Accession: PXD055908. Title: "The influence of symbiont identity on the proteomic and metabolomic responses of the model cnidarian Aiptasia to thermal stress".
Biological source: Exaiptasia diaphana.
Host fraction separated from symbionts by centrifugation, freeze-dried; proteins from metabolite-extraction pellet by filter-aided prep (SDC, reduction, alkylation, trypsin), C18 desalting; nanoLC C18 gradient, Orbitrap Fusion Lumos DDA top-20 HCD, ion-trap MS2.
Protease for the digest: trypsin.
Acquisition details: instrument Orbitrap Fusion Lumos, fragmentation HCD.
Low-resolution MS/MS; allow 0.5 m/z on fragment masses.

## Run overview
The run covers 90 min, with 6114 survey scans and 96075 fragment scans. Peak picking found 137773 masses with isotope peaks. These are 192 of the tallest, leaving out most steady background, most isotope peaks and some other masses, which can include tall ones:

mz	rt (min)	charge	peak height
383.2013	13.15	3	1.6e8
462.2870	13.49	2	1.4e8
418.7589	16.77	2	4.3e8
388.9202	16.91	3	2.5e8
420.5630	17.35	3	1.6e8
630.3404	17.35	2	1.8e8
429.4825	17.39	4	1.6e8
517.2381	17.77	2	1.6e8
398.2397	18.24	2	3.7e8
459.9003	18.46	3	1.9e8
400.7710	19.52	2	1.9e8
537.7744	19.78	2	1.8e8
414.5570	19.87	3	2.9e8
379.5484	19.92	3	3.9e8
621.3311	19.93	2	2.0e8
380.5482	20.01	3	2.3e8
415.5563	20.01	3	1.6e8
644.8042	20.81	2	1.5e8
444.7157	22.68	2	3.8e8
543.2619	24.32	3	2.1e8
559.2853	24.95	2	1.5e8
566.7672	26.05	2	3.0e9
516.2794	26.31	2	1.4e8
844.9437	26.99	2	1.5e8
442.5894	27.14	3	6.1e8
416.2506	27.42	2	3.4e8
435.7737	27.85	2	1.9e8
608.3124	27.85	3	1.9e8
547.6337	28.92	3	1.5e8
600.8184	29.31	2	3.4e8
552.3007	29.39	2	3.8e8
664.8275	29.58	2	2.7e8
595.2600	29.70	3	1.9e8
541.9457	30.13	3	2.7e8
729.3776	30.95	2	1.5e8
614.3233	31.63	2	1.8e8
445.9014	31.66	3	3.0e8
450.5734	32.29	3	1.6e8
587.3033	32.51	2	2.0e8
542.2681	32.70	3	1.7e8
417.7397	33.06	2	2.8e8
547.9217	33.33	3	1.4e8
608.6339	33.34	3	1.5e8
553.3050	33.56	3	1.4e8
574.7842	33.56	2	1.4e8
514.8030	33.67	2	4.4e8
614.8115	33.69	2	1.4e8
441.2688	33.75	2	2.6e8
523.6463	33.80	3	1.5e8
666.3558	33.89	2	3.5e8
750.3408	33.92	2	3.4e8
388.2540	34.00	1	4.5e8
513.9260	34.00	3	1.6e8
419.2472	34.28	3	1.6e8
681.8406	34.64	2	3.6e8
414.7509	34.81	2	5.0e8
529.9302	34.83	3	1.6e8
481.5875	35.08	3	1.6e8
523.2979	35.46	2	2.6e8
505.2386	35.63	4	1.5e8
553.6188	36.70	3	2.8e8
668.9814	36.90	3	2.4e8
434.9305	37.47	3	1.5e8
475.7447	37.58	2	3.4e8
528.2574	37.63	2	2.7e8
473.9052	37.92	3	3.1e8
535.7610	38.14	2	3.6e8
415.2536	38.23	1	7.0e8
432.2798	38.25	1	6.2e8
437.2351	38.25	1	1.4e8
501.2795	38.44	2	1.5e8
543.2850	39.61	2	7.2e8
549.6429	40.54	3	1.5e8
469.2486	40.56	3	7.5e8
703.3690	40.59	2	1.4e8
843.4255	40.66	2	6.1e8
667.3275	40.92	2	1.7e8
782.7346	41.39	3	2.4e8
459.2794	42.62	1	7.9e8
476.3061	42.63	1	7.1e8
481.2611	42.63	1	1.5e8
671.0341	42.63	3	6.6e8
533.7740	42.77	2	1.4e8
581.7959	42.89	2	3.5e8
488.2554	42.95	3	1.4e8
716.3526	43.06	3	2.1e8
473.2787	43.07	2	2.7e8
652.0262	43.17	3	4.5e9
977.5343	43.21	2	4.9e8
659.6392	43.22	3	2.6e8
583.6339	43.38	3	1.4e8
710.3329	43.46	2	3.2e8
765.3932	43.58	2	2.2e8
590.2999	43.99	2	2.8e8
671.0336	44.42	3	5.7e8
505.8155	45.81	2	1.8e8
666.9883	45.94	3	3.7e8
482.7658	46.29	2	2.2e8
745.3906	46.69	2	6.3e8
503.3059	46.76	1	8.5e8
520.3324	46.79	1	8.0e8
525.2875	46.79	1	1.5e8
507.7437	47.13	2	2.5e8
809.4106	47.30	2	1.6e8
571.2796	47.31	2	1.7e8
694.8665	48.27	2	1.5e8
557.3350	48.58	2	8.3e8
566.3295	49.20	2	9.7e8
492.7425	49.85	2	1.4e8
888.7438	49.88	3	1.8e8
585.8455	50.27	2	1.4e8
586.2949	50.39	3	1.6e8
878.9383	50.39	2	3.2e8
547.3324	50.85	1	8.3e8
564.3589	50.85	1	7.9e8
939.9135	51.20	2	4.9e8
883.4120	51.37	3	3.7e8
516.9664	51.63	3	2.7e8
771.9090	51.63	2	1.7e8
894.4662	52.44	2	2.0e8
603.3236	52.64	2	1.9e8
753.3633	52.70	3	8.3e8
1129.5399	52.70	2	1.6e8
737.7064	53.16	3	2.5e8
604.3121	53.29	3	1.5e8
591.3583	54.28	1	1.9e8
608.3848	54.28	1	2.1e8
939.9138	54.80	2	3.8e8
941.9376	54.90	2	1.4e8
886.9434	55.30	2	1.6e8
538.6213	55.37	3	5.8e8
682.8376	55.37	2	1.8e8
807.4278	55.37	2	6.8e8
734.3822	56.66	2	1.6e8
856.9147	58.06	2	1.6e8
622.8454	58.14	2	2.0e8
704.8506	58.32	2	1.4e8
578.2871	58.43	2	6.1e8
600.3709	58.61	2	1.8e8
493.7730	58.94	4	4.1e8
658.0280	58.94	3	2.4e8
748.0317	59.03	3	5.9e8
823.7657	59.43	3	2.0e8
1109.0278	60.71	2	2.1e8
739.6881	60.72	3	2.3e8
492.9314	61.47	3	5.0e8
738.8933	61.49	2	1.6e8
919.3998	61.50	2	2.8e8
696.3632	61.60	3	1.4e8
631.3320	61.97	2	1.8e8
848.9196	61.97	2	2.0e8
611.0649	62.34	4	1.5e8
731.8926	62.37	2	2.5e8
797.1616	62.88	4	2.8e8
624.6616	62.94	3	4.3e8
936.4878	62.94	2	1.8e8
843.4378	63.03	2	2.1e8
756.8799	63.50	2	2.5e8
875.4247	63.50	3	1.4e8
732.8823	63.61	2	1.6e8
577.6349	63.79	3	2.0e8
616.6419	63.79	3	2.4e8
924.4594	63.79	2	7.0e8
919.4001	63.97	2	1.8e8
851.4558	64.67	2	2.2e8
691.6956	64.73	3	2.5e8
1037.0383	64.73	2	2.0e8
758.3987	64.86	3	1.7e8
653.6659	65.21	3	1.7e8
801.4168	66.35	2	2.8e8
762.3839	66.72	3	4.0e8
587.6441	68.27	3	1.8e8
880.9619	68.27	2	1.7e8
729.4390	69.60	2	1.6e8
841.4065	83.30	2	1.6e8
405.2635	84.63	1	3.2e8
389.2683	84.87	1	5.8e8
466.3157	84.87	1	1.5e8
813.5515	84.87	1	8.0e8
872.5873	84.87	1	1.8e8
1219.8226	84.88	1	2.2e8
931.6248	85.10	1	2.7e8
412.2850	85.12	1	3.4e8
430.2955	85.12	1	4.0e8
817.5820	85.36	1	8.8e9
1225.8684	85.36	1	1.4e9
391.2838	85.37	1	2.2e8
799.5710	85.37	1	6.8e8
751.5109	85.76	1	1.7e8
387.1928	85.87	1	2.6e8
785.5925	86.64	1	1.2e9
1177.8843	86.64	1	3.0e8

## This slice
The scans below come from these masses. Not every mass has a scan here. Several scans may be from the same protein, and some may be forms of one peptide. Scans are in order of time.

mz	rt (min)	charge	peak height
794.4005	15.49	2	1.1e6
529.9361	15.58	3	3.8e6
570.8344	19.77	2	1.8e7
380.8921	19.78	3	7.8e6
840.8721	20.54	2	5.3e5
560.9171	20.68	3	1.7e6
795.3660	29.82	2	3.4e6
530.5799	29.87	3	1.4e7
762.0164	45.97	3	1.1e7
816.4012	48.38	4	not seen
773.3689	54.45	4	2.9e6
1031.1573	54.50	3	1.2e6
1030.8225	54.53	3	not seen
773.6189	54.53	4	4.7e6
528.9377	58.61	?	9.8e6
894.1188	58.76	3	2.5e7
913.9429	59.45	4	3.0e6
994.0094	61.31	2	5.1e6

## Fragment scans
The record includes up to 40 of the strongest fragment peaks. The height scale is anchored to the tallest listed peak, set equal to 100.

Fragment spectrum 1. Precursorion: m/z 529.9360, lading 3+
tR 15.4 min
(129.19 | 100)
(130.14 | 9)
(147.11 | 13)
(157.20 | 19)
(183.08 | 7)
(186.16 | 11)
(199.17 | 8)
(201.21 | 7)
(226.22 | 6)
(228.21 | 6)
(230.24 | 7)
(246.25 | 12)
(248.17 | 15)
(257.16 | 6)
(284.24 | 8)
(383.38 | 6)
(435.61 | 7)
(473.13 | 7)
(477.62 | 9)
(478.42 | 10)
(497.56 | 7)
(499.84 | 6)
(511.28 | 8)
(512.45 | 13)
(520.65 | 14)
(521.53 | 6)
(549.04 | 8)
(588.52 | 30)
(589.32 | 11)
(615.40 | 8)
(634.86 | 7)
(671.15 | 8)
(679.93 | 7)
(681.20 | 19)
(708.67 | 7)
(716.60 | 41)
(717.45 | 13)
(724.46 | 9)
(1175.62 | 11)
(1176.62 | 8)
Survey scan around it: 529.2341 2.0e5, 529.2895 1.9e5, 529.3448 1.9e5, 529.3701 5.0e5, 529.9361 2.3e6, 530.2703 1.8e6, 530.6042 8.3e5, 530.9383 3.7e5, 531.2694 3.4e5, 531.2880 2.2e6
Putative peptide: no reliable match

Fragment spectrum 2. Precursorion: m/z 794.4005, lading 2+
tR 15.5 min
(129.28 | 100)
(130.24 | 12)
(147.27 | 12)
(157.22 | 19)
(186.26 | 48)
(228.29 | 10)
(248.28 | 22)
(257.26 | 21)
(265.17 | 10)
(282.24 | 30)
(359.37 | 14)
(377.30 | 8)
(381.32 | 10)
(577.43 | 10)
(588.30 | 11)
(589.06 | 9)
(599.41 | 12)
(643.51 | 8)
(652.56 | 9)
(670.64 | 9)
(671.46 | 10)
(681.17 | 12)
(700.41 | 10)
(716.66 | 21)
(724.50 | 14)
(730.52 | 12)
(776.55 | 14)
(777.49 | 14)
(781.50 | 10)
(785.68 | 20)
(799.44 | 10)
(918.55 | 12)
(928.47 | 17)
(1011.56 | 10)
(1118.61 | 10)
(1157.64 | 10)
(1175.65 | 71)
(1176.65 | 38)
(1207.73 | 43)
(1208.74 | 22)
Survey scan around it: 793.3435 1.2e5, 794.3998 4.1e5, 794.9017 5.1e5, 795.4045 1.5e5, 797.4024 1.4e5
Putative peptide: GVAGKPC(cam)H(cam)FTVETK 0.75; or something unlisted 0.25
Protein: Calponin-homology (CH) domain-containing protein (A0A913WYH0), if the peptide is right
Fragment assignments:
(129.28 | 100) <a(2)>
(130.24 | 12) <?>
(147.27 | 12) <y(1)>
(157.22 | 19) <b(2)>
(186.26 | 48) <?>
(228.29 | 10) <b(3)>
(248.28 | 22) <y(2)>
(257.26 | 21) <a(4)>
(265.17 | 10) <?>
(282.24 | 30) <?>
(359.37 | 14) <y(3)-H2O>
(377.30 | 8) <y(3)>
(381.32 | 10) <?>
(577.43 | 10) <y(5)>
(588.30 | 11) <y(9)(2+)>
(589.06 | 9) <?>
(599.41 | 12) <?>
(643.51 | 8) <y(10)-H2O(2+)>
(652.56 | 9) <y(10)(2+) or b(7)-H2O>
(670.64 | 9) <?>
(671.46 | 10) <?>
(681.17 | 12) <y(11)(2+)>
(700.41 | 10) <?>
(716.66 | 21) <y(12)(2+)>
(724.50 | 14) <y(6)>
(730.52 | 12) <?>
(776.55 | 14) <?>
(777.49 | 14) <?>
(781.50 | 10) <?>
(785.68 | 20) <precursor-H2O(2+)>
(799.44 | 10) <?>
(918.55 | 12) <y(7)>
(928.47 | 17) <?>
(1011.56 | 10) <b(9)>
(1118.61 | 10) <?>
(1157.64 | 10) <y(9)-H2O>
(1175.65 | 71) <y(9)>
(1176.65 | 38) <y(9) iso1>
(1207.73 | 43) <?>
(1208.74 | 22) <?>

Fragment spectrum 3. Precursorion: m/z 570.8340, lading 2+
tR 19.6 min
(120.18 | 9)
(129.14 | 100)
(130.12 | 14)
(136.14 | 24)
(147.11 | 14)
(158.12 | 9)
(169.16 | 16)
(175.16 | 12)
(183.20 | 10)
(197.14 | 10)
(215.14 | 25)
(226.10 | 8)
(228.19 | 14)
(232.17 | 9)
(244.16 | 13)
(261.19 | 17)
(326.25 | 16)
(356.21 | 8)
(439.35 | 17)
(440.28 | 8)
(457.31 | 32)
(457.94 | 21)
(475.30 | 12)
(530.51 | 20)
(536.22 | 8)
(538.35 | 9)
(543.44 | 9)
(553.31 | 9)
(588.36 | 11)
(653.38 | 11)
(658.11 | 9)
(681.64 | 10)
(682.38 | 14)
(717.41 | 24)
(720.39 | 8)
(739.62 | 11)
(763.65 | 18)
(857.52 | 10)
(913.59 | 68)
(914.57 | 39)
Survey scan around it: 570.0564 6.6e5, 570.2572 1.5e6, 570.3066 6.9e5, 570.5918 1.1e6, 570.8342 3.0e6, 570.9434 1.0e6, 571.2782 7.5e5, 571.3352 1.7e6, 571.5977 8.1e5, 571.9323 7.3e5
Putative peptide: KVPVEIVDNK 0.99
Protein: Calponin-homology (CH) domain-containing protein (A0A913WYH0)
Fragment assignments:
(120.18 | 9) <?>
(129.14 | 100) <y(1)-H2O>
(130.12 | 14) <?>
(136.14 | 24) <?>
(147.11 | 14) <y(1)>
(158.12 | 9) <?>
(169.16 | 16) <?>
(175.16 | 12) <?>
(183.20 | 10) <?>
(197.14 | 10) <?>
(215.14 | 25) <?>
(226.10 | 8) <?>
(228.19 | 14) <b(2)>
(232.17 | 9) <?>
(244.16 | 13) <y(2)-NH3>
(261.19 | 17) <y(2)>
(326.25 | 16) <?>
(356.21 | 8) <?>
(439.35 | 17) <?>
(440.28 | 8) <?>
(457.31 | 32) <y(8)(2+) or y(4)-H2O>
(457.94 | 21) <?>
(475.30 | 12) <y(4)>
(530.51 | 20) <?>
(536.22 | 8) <?>
(538.35 | 9) <?>
(543.44 | 9) <?>
(553.31 | 9) <b(5)>
(588.36 | 11) <y(5)>
(653.38 | 11) <?>
(658.11 | 9) <?>
(681.64 | 10) <?>
(682.38 | 14) <?>
(717.41 | 24) <y(6)>
(720.39 | 8) <?>
(739.62 | 11) <?>
(763.65 | 18) <?>
(857.52 | 10) <?>
(913.59 | 68) <y(8)>
(914.57 | 39) <y(8) iso1>

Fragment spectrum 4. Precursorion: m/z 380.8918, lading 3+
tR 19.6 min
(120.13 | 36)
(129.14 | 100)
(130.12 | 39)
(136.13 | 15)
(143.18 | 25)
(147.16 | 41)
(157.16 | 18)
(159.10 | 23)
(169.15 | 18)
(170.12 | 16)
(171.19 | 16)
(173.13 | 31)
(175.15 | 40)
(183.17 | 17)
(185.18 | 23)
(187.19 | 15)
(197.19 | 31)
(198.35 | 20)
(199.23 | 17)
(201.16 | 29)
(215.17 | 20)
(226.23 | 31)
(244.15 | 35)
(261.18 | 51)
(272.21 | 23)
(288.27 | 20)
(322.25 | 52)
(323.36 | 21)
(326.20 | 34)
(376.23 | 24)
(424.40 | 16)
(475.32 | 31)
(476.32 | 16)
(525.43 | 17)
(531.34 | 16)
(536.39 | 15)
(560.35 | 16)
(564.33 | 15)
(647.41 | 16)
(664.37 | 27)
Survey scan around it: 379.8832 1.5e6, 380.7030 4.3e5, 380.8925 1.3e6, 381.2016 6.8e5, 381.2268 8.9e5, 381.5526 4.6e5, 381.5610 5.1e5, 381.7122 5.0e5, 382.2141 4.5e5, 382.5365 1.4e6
Same neutral mass as scan 3, at another charge and at about the same time. The peaks in common include scan 3's y(1), y(2) and y(4).
Putative peptide: KVPVEIVDNK 0.99
Protein: Calponin-homology (CH) domain-containing protein (A0A913WYH0)
Fragment assignments:
(120.13 | 36) <?>
(129.14 | 100) <y(1)-H2O>
(130.12 | 39) <?>
(136.13 | 15) <?>
(143.18 | 25) <?>
(147.16 | 41) <y(1)>
(157.16 | 18) <?>
(159.10 | 23) <?>
(169.15 | 18) <?>
(170.12 | 16) <?>
(171.19 | 16) <?>
(173.13 | 31) <?>
(175.15 | 40) <?>
(183.17 | 17) <?>
(185.18 | 23) <?>
(187.19 | 15) <?>
(197.19 | 31) <?>
(198.35 | 20) <?>
(199.23 | 17) <?>
(201.16 | 29) <?>
(215.17 | 20) <?>
(226.23 | 31) <?>
(244.15 | 35) <?>
(261.18 | 51) <y(2)>
(272.21 | 23) <?>
(288.27 | 20) <?>
(322.25 | 52) <?>
(323.36 | 21) <?>
(326.20 | 34) <?>
(376.23 | 24) <y(3)>
(424.40 | 16) <b(4)>
(475.32 | 31) <y(4)>
(476.32 | 16) <?>
(525.43 | 17) <?>
(531.34 | 16) <?>
(536.39 | 15) <?>
(560.35 | 16) <?>
(564.33 | 15) <?>
(647.41 | 16) <?>
(664.37 | 27) <?>

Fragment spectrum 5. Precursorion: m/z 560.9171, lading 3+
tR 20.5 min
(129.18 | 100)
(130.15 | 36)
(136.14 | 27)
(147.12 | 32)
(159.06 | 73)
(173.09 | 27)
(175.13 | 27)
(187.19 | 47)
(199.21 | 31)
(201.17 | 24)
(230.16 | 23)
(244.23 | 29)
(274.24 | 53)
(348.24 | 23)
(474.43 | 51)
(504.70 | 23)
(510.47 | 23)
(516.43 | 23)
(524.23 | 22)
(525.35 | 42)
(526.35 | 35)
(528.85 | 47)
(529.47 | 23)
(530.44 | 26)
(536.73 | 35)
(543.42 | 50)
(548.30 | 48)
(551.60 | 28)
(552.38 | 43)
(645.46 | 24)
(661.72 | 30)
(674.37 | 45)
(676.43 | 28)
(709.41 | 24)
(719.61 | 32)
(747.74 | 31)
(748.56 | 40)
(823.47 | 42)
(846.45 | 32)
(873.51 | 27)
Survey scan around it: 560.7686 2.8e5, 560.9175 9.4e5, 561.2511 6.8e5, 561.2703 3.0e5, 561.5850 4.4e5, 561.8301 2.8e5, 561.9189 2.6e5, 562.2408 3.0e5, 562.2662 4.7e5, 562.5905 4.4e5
Putative peptide: DAGDGDVDVKVM(ox)DGSGK 0.99
Protein: Calponin-homology (CH) domain-containing protein (A0A913WYH0)
Fragment assignments:
(129.18 | 100) <y(1)-H2O>
(130.15 | 36) <?>
(136.14 | 27) <?>
(147.12 | 32) <y(1)>
(159.06 | 73) <a(2)>
(173.09 | 27) <?>
(175.13 | 27) <?>
(187.19 | 47) <b(2)>
(199.21 | 31) <?>
(201.17 | 24) <?>
(230.16 | 23) <?>
(244.23 | 29) <b(3)>
(274.24 | 53) <?>
(348.24 | 23) <y(4)>
(474.43 | 51) <?>
(504.70 | 23) <?>
(510.47 | 23) <?>
(516.43 | 23) <?>
(524.23 | 22) <?>
(525.35 | 42) <?>
(526.35 | 35) <?>
(528.85 | 47) <?>
(529.47 | 23) <?>
(530.44 | 26) <?>
(536.73 | 35) <b(11)(2+)>
(543.42 | 50) <?>
(548.30 | 48) <?>
(551.60 | 28) <?>
(552.38 | 43) <?>
(645.46 | 24) <?>
(661.72 | 30) <y(13)(2+)>
(674.37 | 45) <?>
(676.43 | 28) <?>
(709.41 | 24) <y(7)>
(719.61 | 32) <y(14)(2+)>
(747.74 | 31) <y(15)(2+)>
(748.56 | 40) <?>
(823.47 | 42) <?>
(846.45 | 32) <?>
(873.51 | 27) <?>

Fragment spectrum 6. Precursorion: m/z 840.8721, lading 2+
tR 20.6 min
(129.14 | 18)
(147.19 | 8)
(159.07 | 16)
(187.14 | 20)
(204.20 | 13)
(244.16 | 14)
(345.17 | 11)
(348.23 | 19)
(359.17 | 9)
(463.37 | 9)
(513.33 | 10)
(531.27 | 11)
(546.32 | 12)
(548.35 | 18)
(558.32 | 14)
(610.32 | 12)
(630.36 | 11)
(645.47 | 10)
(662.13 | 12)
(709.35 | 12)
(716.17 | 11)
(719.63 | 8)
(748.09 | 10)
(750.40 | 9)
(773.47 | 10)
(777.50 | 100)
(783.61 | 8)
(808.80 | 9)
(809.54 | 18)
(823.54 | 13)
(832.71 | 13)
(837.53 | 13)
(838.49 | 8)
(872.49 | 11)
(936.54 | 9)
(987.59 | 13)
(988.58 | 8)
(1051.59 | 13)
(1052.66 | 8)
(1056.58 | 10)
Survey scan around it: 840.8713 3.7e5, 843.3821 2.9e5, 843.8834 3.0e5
The same neutral mass as scan 5, at another charge and at about the same time. Shared peaks include that scan's b(2), b(3), y(1), y(4), y(7), y(13)(2+), y(14)(2+) and y(15)(2+).
Putative peptide: DAGDGDVDVKVM(ox)DGSGK 0.99
Protein: Calponin-homology (CH) domain-containing protein (A0A913WYH0)
Fragment assignments:
(129.14 | 18) <y(1)-H2O>
(147.19 | 8) <y(1)>
(159.07 | 16) <a(2)>
(187.14 | 20) <b(2)>
(204.20 | 13) <y(2)>
(244.16 | 14) <b(3)>
(345.17 | 11) <?>
(348.23 | 19) <y(4)>
(359.17 | 9) <b(4)>
(463.37 | 9) <y(5)>
(513.33 | 10) <b(6)-H2O>
(531.27 | 11) <b(6)>
(546.32 | 12) <?>
(548.35 | 18) <?>
(558.32 | 14) <?>
(610.32 | 12) <y(6)>
(630.36 | 11) <b(7)>
(645.47 | 10) <?>
(662.13 | 12) <y(13)(2+)>
(709.35 | 12) <y(7)>
(716.17 | 11) <?>
(719.63 | 8) <y(14)(2+)>
(748.09 | 10) <y(15)(2+)>
(750.40 | 9) <?>
(773.47 | 10) <?>
(777.50 | 100) <?>
(783.61 | 8) <y(16)(2+)>
(808.80 | 9) <?>
(809.54 | 18) <?>
(823.54 | 13) <?>
(832.71 | 13) <?>
(837.53 | 13) <y(8)>
(838.49 | 8) <y(8) iso1>
(872.49 | 11) <?>
(936.54 | 9) <y(9)>
(987.59 | 13) <?>
(988.58 | 8) <?>
(1051.59 | 13) <y(10)>
(1052.66 | 8) <y(10) iso1>
(1056.58 | 10) <?>

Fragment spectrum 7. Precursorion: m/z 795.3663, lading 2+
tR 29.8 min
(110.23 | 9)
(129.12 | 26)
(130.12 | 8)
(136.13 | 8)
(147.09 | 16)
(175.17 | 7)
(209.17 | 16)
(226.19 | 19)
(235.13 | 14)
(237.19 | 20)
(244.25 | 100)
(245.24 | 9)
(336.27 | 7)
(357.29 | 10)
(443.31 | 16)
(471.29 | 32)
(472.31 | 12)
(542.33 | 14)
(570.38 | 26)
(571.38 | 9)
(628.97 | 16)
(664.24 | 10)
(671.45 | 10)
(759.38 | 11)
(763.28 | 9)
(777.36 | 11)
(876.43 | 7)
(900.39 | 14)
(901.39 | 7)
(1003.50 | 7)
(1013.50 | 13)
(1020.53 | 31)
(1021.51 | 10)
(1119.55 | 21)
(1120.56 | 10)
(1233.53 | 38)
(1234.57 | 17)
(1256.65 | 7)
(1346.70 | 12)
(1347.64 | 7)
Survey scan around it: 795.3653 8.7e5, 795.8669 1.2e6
Putative peptide: YAVHVTC(cam)GDDDIPK 0.99
Protein: Calponin-homology (CH) domain-containing protein (A0A913WYH0)
Fragment assignments:
(110.23 | 9) <imm(H)>
(129.12 | 26) <y(1)-H2O>
(130.12 | 8) <?>
(136.13 | 8) <?>
(147.09 | 16) <y(1)>
(175.17 | 7) <?>
(209.17 | 16) <?>
(226.19 | 19) <y(2)-H2O>
(235.13 | 14) <b(2)>
(237.19 | 20) <?>
(244.25 | 100) <y(2)>
(245.24 | 9) <?>
(336.27 | 7) <?>
(357.29 | 10) <y(3)>
(443.31 | 16) <a(4)>
(471.29 | 32) <b(4)>
(472.31 | 12) <y(4)>
(542.33 | 14) <a(5)>
(570.38 | 26) <b(5)>
(571.38 | 9) <b(5) iso1>
(628.97 | 16) <y(11)(2+)>
(664.24 | 10) <?>
(671.45 | 10) <b(6)>
(759.38 | 11) <y(7)>
(763.28 | 9) <?>
(777.36 | 11) <?>
(876.43 | 7) <?>
(900.39 | 14) <?>
(901.39 | 7) <?>
(1003.50 | 7) <?>
(1013.50 | 13) <?>
(1020.53 | 31) <y(9)>
(1021.51 | 10) <y(9) iso1>
(1119.55 | 21) <y(10)>
(1120.56 | 10) <y(10) iso1>
(1233.53 | 38) <b(11)>
(1234.57 | 17) <b(11) iso1>
(1256.65 | 7) <y(11)>
(1346.70 | 12) <b(12)>
(1347.64 | 7) <b(12) iso1>

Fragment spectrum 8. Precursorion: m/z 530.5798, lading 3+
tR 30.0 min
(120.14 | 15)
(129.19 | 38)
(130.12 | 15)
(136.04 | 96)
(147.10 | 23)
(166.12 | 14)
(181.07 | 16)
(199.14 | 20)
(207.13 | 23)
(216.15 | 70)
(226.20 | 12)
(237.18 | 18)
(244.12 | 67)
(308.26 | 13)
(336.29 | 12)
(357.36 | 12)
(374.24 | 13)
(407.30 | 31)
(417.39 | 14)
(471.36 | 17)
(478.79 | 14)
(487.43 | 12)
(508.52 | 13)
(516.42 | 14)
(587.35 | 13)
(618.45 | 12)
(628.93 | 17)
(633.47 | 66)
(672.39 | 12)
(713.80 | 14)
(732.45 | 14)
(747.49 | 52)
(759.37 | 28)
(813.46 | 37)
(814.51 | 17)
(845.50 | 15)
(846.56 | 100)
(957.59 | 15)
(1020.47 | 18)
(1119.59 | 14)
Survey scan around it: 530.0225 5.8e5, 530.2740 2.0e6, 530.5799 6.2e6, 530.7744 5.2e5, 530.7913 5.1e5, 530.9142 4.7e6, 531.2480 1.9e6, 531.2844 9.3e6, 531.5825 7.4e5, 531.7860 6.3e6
Same neutral mass as scan 7, at another charge and at about the same time. The peaks in common include scan 7's b(4), y(1), y(2), y(3), y(7), y(9), y(10) and y(11)(2+).
Putative peptide: YAVHVTC(cam)GDDDIPK 0.99
Protein: Calponin-homology (CH) domain-containing protein (A0A913WYH0)
Fragment assignments:
(120.14 | 15) <?>
(129.19 | 38) <y(1)-H2O>
(130.12 | 15) <?>
(136.04 | 96) <imm(Y)>
(147.10 | 23) <y(1)>
(166.12 | 14) <?>
(181.07 | 16) <?>
(199.14 | 20) <?>
(207.13 | 23) <a(2)>
(216.15 | 70) <?>
(226.20 | 12) <y(2)-H2O>
(237.18 | 18) <?>
(244.12 | 67) <y(2)>
(308.26 | 13) <?>
(336.29 | 12) <b(6)(2+)>
(357.36 | 12) <y(3)>
(374.24 | 13) <?>
(407.30 | 31) <b(7)-H2O(2+)>
(417.39 | 14) <?>
(471.36 | 17) <b(4)>
(478.79 | 14) <?>
(487.43 | 12) <?>
(508.52 | 13) <?>
(516.42 | 14) <?>
(587.35 | 13) <y(5)>
(618.45 | 12) <?>
(628.93 | 17) <y(11)(2+)>
(633.47 | 66) <?>
(672.39 | 12) <?>
(713.80 | 14) <?>
(732.45 | 14) <?>
(747.49 | 52) <?>
(759.37 | 28) <y(7)>
(813.46 | 37) <?>
(814.51 | 17) <?>
(845.50 | 15) <?>
(846.56 | 100) <?>
(957.59 | 15) <?>
(1020.47 | 18) <y(9)>
(1119.59 | 14) <y(10)>

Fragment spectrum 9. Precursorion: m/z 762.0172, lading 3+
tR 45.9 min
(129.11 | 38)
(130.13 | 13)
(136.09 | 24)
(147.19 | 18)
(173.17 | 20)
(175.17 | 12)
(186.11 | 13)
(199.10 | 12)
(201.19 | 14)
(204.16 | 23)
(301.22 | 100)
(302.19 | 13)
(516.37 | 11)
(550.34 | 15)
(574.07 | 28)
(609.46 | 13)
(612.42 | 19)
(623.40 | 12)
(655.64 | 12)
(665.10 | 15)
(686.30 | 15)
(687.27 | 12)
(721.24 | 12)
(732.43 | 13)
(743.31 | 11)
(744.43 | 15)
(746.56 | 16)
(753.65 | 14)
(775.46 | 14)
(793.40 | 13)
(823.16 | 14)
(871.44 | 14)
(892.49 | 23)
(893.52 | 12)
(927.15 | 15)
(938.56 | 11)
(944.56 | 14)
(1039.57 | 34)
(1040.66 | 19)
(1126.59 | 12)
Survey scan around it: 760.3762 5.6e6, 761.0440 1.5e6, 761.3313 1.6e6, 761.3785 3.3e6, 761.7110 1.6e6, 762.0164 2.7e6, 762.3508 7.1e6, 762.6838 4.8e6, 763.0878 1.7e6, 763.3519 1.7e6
Putative peptide: C(pyrocam)VDRGDGKC(cam)DVTYYPTIPGK 0.70; or something unlisted 0.30
Protein: Calponin-homology (CH) domain-containing protein (A0A913WYH0), if the peptide is right
Fragment assignments:
(129.11 | 38) <y(1)-H2O>
(130.13 | 13) <?>
(136.09 | 24) <imm(Y)>
(147.19 | 18) <y(1)>
(173.17 | 20) <?>
(175.17 | 12) <?>
(186.11 | 13) <y(2)-H2O>
(199.10 | 12) <?>
(201.19 | 14) <?>
(204.16 | 23) <y(2)>
(301.22 | 100) <y(3)>
(302.19 | 13) <?>
(516.37 | 11) <b(9)(2+)>
(550.34 | 15) <?>
(574.07 | 28) <b(10)(2+)>
(609.46 | 13) <?>
(612.42 | 19) <y(6)>
(623.40 | 12) <b(11)(2+)>
(655.64 | 12) <?>
(665.10 | 15) <?>
(686.30 | 15) <b(6)>
(687.27 | 12) <?>
(721.24 | 12) <?>
(732.43 | 13) <?>
(743.31 | 11) <b(7)>
(744.43 | 15) <?>
(746.56 | 16) <b(13)-H2O(2+)>
(753.65 | 14) <?>
(775.46 | 14) <y(7)>
(793.40 | 13) <?>
(823.16 | 14) <?>
(871.44 | 14) <b(8)>
(892.49 | 23) <?>
(893.52 | 12) <?>
(927.15 | 15) <b(16)-H2O(2+)>
(938.56 | 11) <y(8)>
(944.56 | 14) <?>
(1039.57 | 34) <y(9)>
(1040.66 | 19) <y(9) iso1>
(1126.59 | 12) <?>

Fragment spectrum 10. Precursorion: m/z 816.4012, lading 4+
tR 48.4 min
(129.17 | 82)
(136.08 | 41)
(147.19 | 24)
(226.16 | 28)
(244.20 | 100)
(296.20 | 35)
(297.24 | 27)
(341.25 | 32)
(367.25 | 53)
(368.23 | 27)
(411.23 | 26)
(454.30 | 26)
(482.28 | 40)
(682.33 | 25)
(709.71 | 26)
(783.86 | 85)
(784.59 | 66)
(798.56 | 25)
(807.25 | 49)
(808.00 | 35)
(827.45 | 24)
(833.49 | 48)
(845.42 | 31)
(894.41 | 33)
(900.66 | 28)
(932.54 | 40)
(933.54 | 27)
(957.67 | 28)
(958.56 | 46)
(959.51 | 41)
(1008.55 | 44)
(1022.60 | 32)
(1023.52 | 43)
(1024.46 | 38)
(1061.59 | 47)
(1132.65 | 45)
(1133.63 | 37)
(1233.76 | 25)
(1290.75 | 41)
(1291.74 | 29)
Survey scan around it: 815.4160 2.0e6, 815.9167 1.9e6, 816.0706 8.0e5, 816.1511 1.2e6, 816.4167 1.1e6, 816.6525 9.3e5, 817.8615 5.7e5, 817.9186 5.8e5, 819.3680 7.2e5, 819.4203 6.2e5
Putative peptide: DGTHAVTYYPDKPGTYTVTVHFNDQPIPK with an M+1 precursor 0.90
Protein: Calponin-homology (CH) domain-containing protein (A0A913WYH0)
Fragment assignments:
(129.17 | 82) <y(1)-H2O>
(136.08 | 41) <imm(Y)>
(147.19 | 24) <y(1)>
(226.16 | 28) <y(2)-H2O>
(244.20 | 100) <y(2)>
(296.20 | 35) <?>
(297.24 | 27) <?>
(341.25 | 32) <?>
(367.25 | 53) <?>
(368.23 | 27) <?>
(411.23 | 26) <b(4)>
(454.30 | 26) <y(4) or a(5)>
(482.28 | 40) <b(5)>
(682.33 | 25) <b(7)>
(709.71 | 26) <?>
(783.86 | 85) <?>
(784.59 | 66) <?>
(798.56 | 25) <?>
(807.25 | 49) <?>
(808.00 | 35) <?>
(827.45 | 24) <b(8)-H2O>
(833.49 | 48) <?>
(845.42 | 31) <b(8)>
(894.41 | 33) <b(24)(3+) or y(23)(3+)>
(900.66 | 28) <?>
(932.54 | 40) <?>
(933.54 | 27) <?>
(957.67 | 28) <y(17)(2+)>
(958.56 | 46) <y(8)>
(959.51 | 41) <?>
(1008.55 | 44) <b(9)>
(1022.60 | 32) <?>
(1023.52 | 43) <?>
(1024.46 | 38) <?>
(1061.59 | 47) <?>
(1132.65 | 45) <?>
(1133.63 | 37) <?>
(1233.76 | 25) <?>
(1290.75 | 41) <y(22)(2+)>
(1291.74 | 29) <?>

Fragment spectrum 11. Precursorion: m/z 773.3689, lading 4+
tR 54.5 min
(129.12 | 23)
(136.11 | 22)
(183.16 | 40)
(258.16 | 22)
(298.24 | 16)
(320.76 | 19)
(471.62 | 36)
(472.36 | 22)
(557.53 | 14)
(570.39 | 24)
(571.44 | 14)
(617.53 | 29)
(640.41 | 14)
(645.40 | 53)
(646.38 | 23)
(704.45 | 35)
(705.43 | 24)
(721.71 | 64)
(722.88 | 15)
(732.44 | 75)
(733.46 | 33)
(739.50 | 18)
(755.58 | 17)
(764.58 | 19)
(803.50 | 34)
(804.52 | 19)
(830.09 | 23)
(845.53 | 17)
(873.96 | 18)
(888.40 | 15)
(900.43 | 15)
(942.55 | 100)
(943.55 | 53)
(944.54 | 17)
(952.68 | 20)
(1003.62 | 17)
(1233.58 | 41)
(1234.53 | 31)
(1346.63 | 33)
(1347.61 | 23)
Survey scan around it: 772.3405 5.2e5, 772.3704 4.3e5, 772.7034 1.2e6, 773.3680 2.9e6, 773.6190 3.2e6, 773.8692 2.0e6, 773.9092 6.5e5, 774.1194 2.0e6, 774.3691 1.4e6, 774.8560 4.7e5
Against scan 7, this peptide measures about 1500.73 Da heavier. Recurring here: that scan's b(5), b(11) and b(12).
Putative peptide: YAVHVTC(cam)GDDDIPKSPFM(ox)VPISPAGDASK 0.90
Protein: Calponin-homology (CH) domain-containing protein (A0A913WYH0)
Fragment assignments:
(129.12 | 23) <y(1)-H2O>
(136.11 | 22) <imm(Y)>
(183.16 | 40) <?>
(258.16 | 22) <?>
(298.24 | 16) <?>
(320.76 | 19) <?>
(471.62 | 36) <?>
(472.36 | 22) <?>
(557.53 | 14) <?>
(570.39 | 24) <b(5)>
(571.44 | 14) <?>
(617.53 | 29) <b(11)(2+)>
(640.41 | 14) <?>
(645.40 | 53) <y(7)>
(646.38 | 23) <y(7) iso1>
(704.45 | 35) <?>
(705.43 | 24) <?>
(721.71 | 64) <?>
(722.88 | 15) <?>
(732.44 | 75) <y(8)>
(733.46 | 33) <y(8) iso1>
(739.50 | 18) <?>
(755.58 | 17) <?>
(764.58 | 19) <?>
(803.50 | 34) <a(7)>
(804.52 | 19) <?>
(830.09 | 23) <b(15)(2+)>
(845.53 | 17) <y(9)>
(873.96 | 18) <?>
(888.40 | 15) <b(8)>
(900.43 | 15) <?>
(942.55 | 100) <y(10)>
(943.55 | 53) <y(10) iso1>
(944.54 | 17) <?>
(952.68 | 20) <?>
(1003.62 | 17) <b(9)>
(1233.58 | 41) <b(11)>
(1234.53 | 31) <b(11) iso1>
(1346.63 | 33) <b(12)>
(1347.61 | 23) <b(12) iso1>

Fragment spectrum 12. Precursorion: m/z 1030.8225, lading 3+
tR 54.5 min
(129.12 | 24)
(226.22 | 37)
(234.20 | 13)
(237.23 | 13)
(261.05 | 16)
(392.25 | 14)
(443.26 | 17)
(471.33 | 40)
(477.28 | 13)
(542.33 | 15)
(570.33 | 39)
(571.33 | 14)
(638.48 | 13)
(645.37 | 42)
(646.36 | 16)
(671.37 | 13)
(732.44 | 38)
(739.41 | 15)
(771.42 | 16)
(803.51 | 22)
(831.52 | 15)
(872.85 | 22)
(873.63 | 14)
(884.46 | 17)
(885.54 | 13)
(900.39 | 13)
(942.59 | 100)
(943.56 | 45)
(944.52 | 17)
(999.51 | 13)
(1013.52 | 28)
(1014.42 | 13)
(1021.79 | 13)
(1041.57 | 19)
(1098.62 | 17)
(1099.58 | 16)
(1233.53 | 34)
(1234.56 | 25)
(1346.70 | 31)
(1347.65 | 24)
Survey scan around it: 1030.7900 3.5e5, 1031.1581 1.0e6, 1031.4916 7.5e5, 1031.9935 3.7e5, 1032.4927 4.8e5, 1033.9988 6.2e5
Same neutral mass as scan 11, at another charge and at about the same time. Shared peaks include scan 11's b(5), b(11), b(12), y(7), y(8) and y(10).
Putative peptide: YAVHVTC(cam)GDDDIPKSPFM(ox)VPISPAGDASK 0.90
Protein: Calponin-homology (CH) domain-containing protein (A0A913WYH0)
Fragment assignments:
(129.12 | 24) <y(1)-H2O>
(226.22 | 37) <?>
(234.20 | 13) <y(2)>
(237.23 | 13) <?>
(261.05 | 16) <?>
(392.25 | 14) <?>
(443.26 | 17) <a(4)>
(471.33 | 40) <b(4)>
(477.28 | 13) <y(5)>
(542.33 | 15) <a(5)>
(570.33 | 39) <b(5)>
(571.33 | 14) <b(5) iso1>
(638.48 | 13) <?>
(645.37 | 42) <y(7)>
(646.36 | 16) <y(7) iso1>
(671.37 | 13) <b(6)>
(732.44 | 38) <y(8)>
(739.41 | 15) <?>
(771.42 | 16) <?>
(803.51 | 22) <a(7)>
(831.52 | 15) <b(7)>
(872.85 | 22) <?>
(873.63 | 14) <?>
(884.46 | 17) <?>
(885.54 | 13) <?>
(900.39 | 13) <?>
(942.59 | 100) <y(10)>
(943.56 | 45) <y(10) iso1>
(944.52 | 17) <?>
(999.51 | 13) <?>
(1013.52 | 28) <?>
(1014.42 | 13) <?>
(1021.79 | 13) <?>
(1041.57 | 19) <y(11)>
(1098.62 | 17) <?>
(1099.58 | 16) <?>
(1233.53 | 34) <b(11)>
(1234.56 | 25) <b(11) iso1>
(1346.70 | 31) <b(12)>
(1347.65 | 24) <b(12) iso1>

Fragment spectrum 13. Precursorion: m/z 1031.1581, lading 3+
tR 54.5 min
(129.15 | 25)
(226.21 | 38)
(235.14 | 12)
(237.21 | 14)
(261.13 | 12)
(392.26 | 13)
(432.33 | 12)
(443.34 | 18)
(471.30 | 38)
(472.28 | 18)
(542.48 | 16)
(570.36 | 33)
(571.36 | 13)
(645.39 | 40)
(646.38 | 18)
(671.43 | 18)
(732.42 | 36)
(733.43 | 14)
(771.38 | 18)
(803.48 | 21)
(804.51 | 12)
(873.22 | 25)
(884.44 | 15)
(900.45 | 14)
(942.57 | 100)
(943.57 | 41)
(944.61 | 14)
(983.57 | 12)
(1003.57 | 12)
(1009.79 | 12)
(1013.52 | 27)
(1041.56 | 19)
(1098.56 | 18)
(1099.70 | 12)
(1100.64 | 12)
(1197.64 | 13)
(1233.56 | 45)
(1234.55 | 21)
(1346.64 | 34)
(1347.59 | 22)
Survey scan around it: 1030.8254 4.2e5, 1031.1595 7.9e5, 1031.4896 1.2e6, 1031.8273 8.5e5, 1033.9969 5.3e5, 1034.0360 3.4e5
Putative peptide: YAVHVTC(cam)GDDDIPKSPFM(ox)VPISPAGDASK with an M+1 precursor 0.90
Protein: Calponin-homology (CH) domain-containing protein (A0A913WYH0)
Fragment assignments:
(129.15 | 25) <y(1)-H2O>
(226.21 | 38) <?>
(235.14 | 12) <b(2)>
(237.21 | 14) <?>
(261.13 | 12) <?>
(392.26 | 13) <?>
(432.33 | 12) <?>
(443.34 | 18) <a(4)>
(471.30 | 38) <b(4)>
(472.28 | 18) <?>
(542.48 | 16) <?>
(570.36 | 33) <b(5)>
(571.36 | 13) <b(5) iso1>
(645.39 | 40) <y(7)>
(646.38 | 18) <y(7) iso1>
(671.43 | 18) <b(6)>
(732.42 | 36) <y(8)>
(733.43 | 14) <y(8) iso1>
(771.38 | 18) <?>
(803.48 | 21) <a(7)>
(804.51 | 12) <?>
(873.22 | 25) <y(17)(2+)>
(884.44 | 15) <?>
(900.45 | 14) <?>
(942.57 | 100) <y(10)>
(943.57 | 41) <y(10) iso1>
(944.61 | 14) <?>
(983.57 | 12) <?>
(1003.57 | 12) <b(9)>
(1009.79 | 12) <?>
(1013.52 | 27) <?>
(1041.56 | 19) <y(11)>
(1098.56 | 18) <?>
(1099.70 | 12) <?>
(1100.64 | 12) <?>
(1197.64 | 13) <?>
(1233.56 | 45) <b(11)>
(1234.55 | 21) <b(11) iso1>
(1346.64 | 34) <b(12)>
(1347.59 | 22) <b(12) iso1>

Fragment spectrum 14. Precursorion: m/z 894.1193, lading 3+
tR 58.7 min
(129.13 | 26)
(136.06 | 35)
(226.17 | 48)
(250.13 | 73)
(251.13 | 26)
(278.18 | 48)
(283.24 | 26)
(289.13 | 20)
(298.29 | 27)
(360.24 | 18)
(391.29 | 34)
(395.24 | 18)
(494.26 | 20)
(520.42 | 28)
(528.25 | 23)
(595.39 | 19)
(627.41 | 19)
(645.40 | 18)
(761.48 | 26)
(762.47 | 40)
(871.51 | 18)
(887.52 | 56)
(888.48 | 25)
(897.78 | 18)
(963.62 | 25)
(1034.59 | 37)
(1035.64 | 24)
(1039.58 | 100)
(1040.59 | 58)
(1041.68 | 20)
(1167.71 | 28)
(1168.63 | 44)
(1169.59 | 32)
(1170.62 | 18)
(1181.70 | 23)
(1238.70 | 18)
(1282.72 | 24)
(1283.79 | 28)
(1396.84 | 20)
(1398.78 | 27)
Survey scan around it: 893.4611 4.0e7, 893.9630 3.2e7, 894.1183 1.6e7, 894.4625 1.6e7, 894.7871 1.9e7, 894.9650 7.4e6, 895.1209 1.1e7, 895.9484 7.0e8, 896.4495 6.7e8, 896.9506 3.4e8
Putative peptide: AYAKGPGLEPQGIC(cam)AGAPAEFTVFTK 0.90
Protein: Calponin-homology (CH) domain-containing protein (A0A913WYH0)
Fragment assignments:
(129.13 | 26) <y(1)-H2O>
(136.06 | 35) <imm(Y)>
(226.17 | 48) <?>
(250.13 | 73) <?>
(251.13 | 26) <?>
(278.18 | 48) <a(3)>
(283.24 | 26) <?>
(289.13 | 20) <?>
(298.29 | 27) <y(5)(2+)>
(360.24 | 18) <?>
(391.29 | 34) <?>
(395.24 | 18) <y(3)>
(494.26 | 20) <y(4)>
(520.42 | 28) <y(9)(2+)>
(528.25 | 23) <?>
(595.39 | 19) <y(5)>
(627.41 | 19) <b(7)-H2O>
(645.40 | 18) <b(7)>
(761.48 | 26) <?>
(762.47 | 40) <?>
(871.51 | 18) <y(7)>
(887.52 | 56) <b(9)>
(888.48 | 25) <b(9) iso1>
(897.78 | 18) <y(17)(2+)>
(963.62 | 25) <?>
(1034.59 | 37) <b(21)-H2O(2+)>
(1035.64 | 24) <?>
(1039.58 | 100) <y(9)>
(1040.59 | 58) <y(9) iso1>
(1041.68 | 20) <?>
(1167.71 | 28) <y(11)>
(1168.63 | 44) <?>
(1169.59 | 32) <?>
(1170.62 | 18) <?>
(1181.70 | 23) <?>
(1238.70 | 18) <y(12)>
(1282.72 | 24) <b(13)>
(1283.79 | 28) <?>
(1396.84 | 20) <?>
(1398.78 | 27) <y(13)>

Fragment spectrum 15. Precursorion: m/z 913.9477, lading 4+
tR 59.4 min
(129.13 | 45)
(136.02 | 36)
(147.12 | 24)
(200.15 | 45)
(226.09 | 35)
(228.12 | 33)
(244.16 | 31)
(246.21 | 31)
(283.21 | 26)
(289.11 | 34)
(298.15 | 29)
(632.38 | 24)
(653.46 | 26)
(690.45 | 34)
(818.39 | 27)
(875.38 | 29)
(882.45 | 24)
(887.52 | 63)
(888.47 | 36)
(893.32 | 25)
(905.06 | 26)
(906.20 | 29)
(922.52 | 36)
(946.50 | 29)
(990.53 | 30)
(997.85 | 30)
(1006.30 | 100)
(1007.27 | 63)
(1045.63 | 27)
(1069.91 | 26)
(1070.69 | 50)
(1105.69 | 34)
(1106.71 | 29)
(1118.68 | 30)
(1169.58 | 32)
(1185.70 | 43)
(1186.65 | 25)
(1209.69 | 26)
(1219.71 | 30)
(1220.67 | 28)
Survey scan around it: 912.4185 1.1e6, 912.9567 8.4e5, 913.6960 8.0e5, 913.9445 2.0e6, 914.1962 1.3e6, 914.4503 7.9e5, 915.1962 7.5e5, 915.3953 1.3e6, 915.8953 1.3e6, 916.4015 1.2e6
Putative peptide: AYAKGPGLEPQGIC(cam)AGAPAEFTVFTKDAGDGDVDVK with an M+1 precursor 0.90
Protein: Calponin-homology (CH) domain-containing protein (A0A913WYH0)
Fragment assignments:
(129.13 | 45) <y(1)-H2O>
(136.02 | 36) <imm(Y)>
(147.12 | 24) <y(1)>
(200.15 | 45) <?>
(226.09 | 35) <?>
(228.12 | 33) <y(2)-H2O>
(244.16 | 31) <?>
(246.21 | 31) <y(2)>
(283.21 | 26) <?>
(289.11 | 34) <?>
(298.15 | 29) <?>
(632.38 | 24) <y(6)>
(653.46 | 26) <?>
(690.45 | 34) <?>
(818.39 | 27) <?>
(875.38 | 29) <y(9)>
(882.45 | 24) <?>
(887.52 | 63) <b(9)>
(888.47 | 36) <b(9) iso1>
(893.32 | 25) <?>
(905.06 | 26) <?>
(906.20 | 29) <?>
(922.52 | 36) <?>
(946.50 | 29) <?>
(990.53 | 30) <y(10)>
(997.85 | 30) <?>
(1006.30 | 100) <y(19)(2+)>
(1007.27 | 63) <?>
(1045.63 | 27) <?>
(1069.91 | 26) <y(21)(2+)>
(1070.69 | 50) <?>
(1105.69 | 34) <y(22)(2+)>
(1106.71 | 29) <?>
(1118.68 | 30) <y(11)>
(1169.58 | 32) <b(12)>
(1185.70 | 43) <y(23)(2+)>
(1186.65 | 25) <?>
(1209.69 | 26) <?>
(1219.71 | 30) <y(12)>
(1220.67 | 28) <y(12) iso1>

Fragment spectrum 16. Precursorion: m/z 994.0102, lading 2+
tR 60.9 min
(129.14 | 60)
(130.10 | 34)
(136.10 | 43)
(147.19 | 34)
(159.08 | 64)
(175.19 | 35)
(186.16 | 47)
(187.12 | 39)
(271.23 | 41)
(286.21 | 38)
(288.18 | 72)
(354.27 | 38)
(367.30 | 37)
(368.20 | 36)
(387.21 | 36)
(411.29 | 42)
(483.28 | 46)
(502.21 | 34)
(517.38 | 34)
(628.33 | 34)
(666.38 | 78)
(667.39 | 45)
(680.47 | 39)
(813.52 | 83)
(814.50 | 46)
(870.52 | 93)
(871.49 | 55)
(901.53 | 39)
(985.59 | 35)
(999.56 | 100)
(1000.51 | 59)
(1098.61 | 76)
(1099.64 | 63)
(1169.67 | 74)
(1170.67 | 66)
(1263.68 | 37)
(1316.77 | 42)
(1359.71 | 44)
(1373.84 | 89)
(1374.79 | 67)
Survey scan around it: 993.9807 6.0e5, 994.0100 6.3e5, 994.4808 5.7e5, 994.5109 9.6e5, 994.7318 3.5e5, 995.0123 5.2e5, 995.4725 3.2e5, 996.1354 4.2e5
Putative peptide: GAGIDSLGFAVEGPAQAE(cam)IK 0.70; or something unlisted 0.30
Protein: Calponin-homology (CH) domain-containing protein (A0A913WYH0), if the peptide is right
Fragment assignments:
(129.14 | 60) <b(2)>
(130.10 | 34) <?>
(136.10 | 43) <?>
(147.19 | 34) <y(1)>
(159.08 | 64) <?>
(175.19 | 35) <?>
(186.16 | 47) <b(3)>
(187.12 | 39) <?>
(271.23 | 41) <a(4)>
(286.21 | 38) <?>
(288.18 | 72) <?>
(354.27 | 38) <?>
(367.30 | 37) <?>
(368.20 | 36) <?>
(387.21 | 36) <?>
(411.29 | 42) <?>
(483.28 | 46) <b(6)-H2O>
(502.21 | 34) <?>
(517.38 | 34) <y(4)>
(628.33 | 34) <?>
(666.38 | 78) <?>
(667.39 | 45) <?>
(680.47 | 39) <?>
(813.52 | 83) <y(7)>
(814.50 | 46) <y(7) iso1>
(870.52 | 93) <y(8)>
(871.49 | 55) <y(8) iso1>
(901.53 | 39) <y(17)(2+)>
(985.59 | 35) <?>
(999.56 | 100) <y(9)>
(1000.51 | 59) <y(9) iso1>
(1098.61 | 76) <y(10)>
(1099.64 | 63) <y(10) iso1>
(1169.67 | 74) <y(11)>
(1170.67 | 66) <y(11) iso1>
(1263.68 | 37) <?>
(1316.77 | 42) <y(12)>
(1359.71 | 44) <?>
(1373.84 | 89) <y(13)>
(1374.79 | 67) <y(13) iso1>

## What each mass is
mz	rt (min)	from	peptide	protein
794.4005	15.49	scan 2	GVAGKPC(cam)H(cam)FTVETK (uncertain)	Calponin-homology (CH) domain-containing protein (A0A913WYH0), if the peptide is right
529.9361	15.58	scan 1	unknown	-
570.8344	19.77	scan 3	KVPVEIVDNK	Calponin-homology (CH) domain-containing protein (A0A913WYH0)
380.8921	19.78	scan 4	KVPVEIVDNK	Calponin-homology (CH) domain-containing protein (A0A913WYH0)
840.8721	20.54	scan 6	DAGDGDVDVKVM(ox)DGSGK	Calponin-homology (CH) domain-containing protein (A0A913WYH0)
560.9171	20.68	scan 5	DAGDGDVDVKVM(ox)DGSGK	Calponin-homology (CH) domain-containing protein (A0A913WYH0)
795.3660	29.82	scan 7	YAVHVTC(cam)GDDDIPK	Calponin-homology (CH) domain-containing protein (A0A913WYH0)
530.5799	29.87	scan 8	YAVHVTC(cam)GDDDIPK	Calponin-homology (CH) domain-containing protein (A0A913WYH0)
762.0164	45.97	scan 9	C(pyrocam)VDRGDGKC(cam)DVTYYPTIPGK (uncertain)	Calponin-homology (CH) domain-containing protein (A0A913WYH0), if the peptide is right
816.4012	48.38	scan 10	DGTHAVTYYPDKPGTYTVTVHFNDQPIPK with an M+1 precursor	Calponin-homology (CH) domain-containing protein (A0A913WYH0)
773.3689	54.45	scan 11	YAVHVTC(cam)GDDDIPKSPFM(ox)VPISPAGDASK	Calponin-homology (CH) domain-containing protein (A0A913WYH0)
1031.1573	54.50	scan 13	YAVHVTC(cam)GDDDIPKSPFM(ox)VPISPAGDASK with an M+1 precursor	Calponin-homology (CH) domain-containing protein (A0A913WYH0)
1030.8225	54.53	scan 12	YAVHVTC(cam)GDDDIPKSPFM(ox)VPISPAGDASK	Calponin-homology (CH) domain-containing protein (A0A913WYH0)
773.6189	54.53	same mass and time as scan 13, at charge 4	YAVHVTC(cam)GDDDIPKSPFM(ox)VPISPAGDASK with an M+1 precursor	Calponin-homology (CH) domain-containing protein (A0A913WYH0)
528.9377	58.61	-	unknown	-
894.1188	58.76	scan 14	AYAKGPGLEPQGIC(cam)AGAPAEFTVFTK	Calponin-homology (CH) domain-containing protein (A0A913WYH0)
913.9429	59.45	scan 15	AYAKGPGLEPQGIC(cam)AGAPAEFTVFTKDAGDGDVDVK with an M+1 precursor	Calponin-homology (CH) domain-containing protein (A0A913WYH0)
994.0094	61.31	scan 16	GAGIDSLGFAVEGPAQAE(cam)IK (uncertain)	Calponin-homology (CH) domain-containing protein (A0A913WYH0), if the peptide is right

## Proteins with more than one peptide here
- Scans 3, 4, 5, 6, 7, 8, 10, 11, 12, 13, 14 and 15: 7 peptides of Calponin-homology (CH) domain-containing protein (A0A913WYH0). These scans cover residues 935-1045 of its 3233 residues. Scans 2, 9 and 16 may belong here too.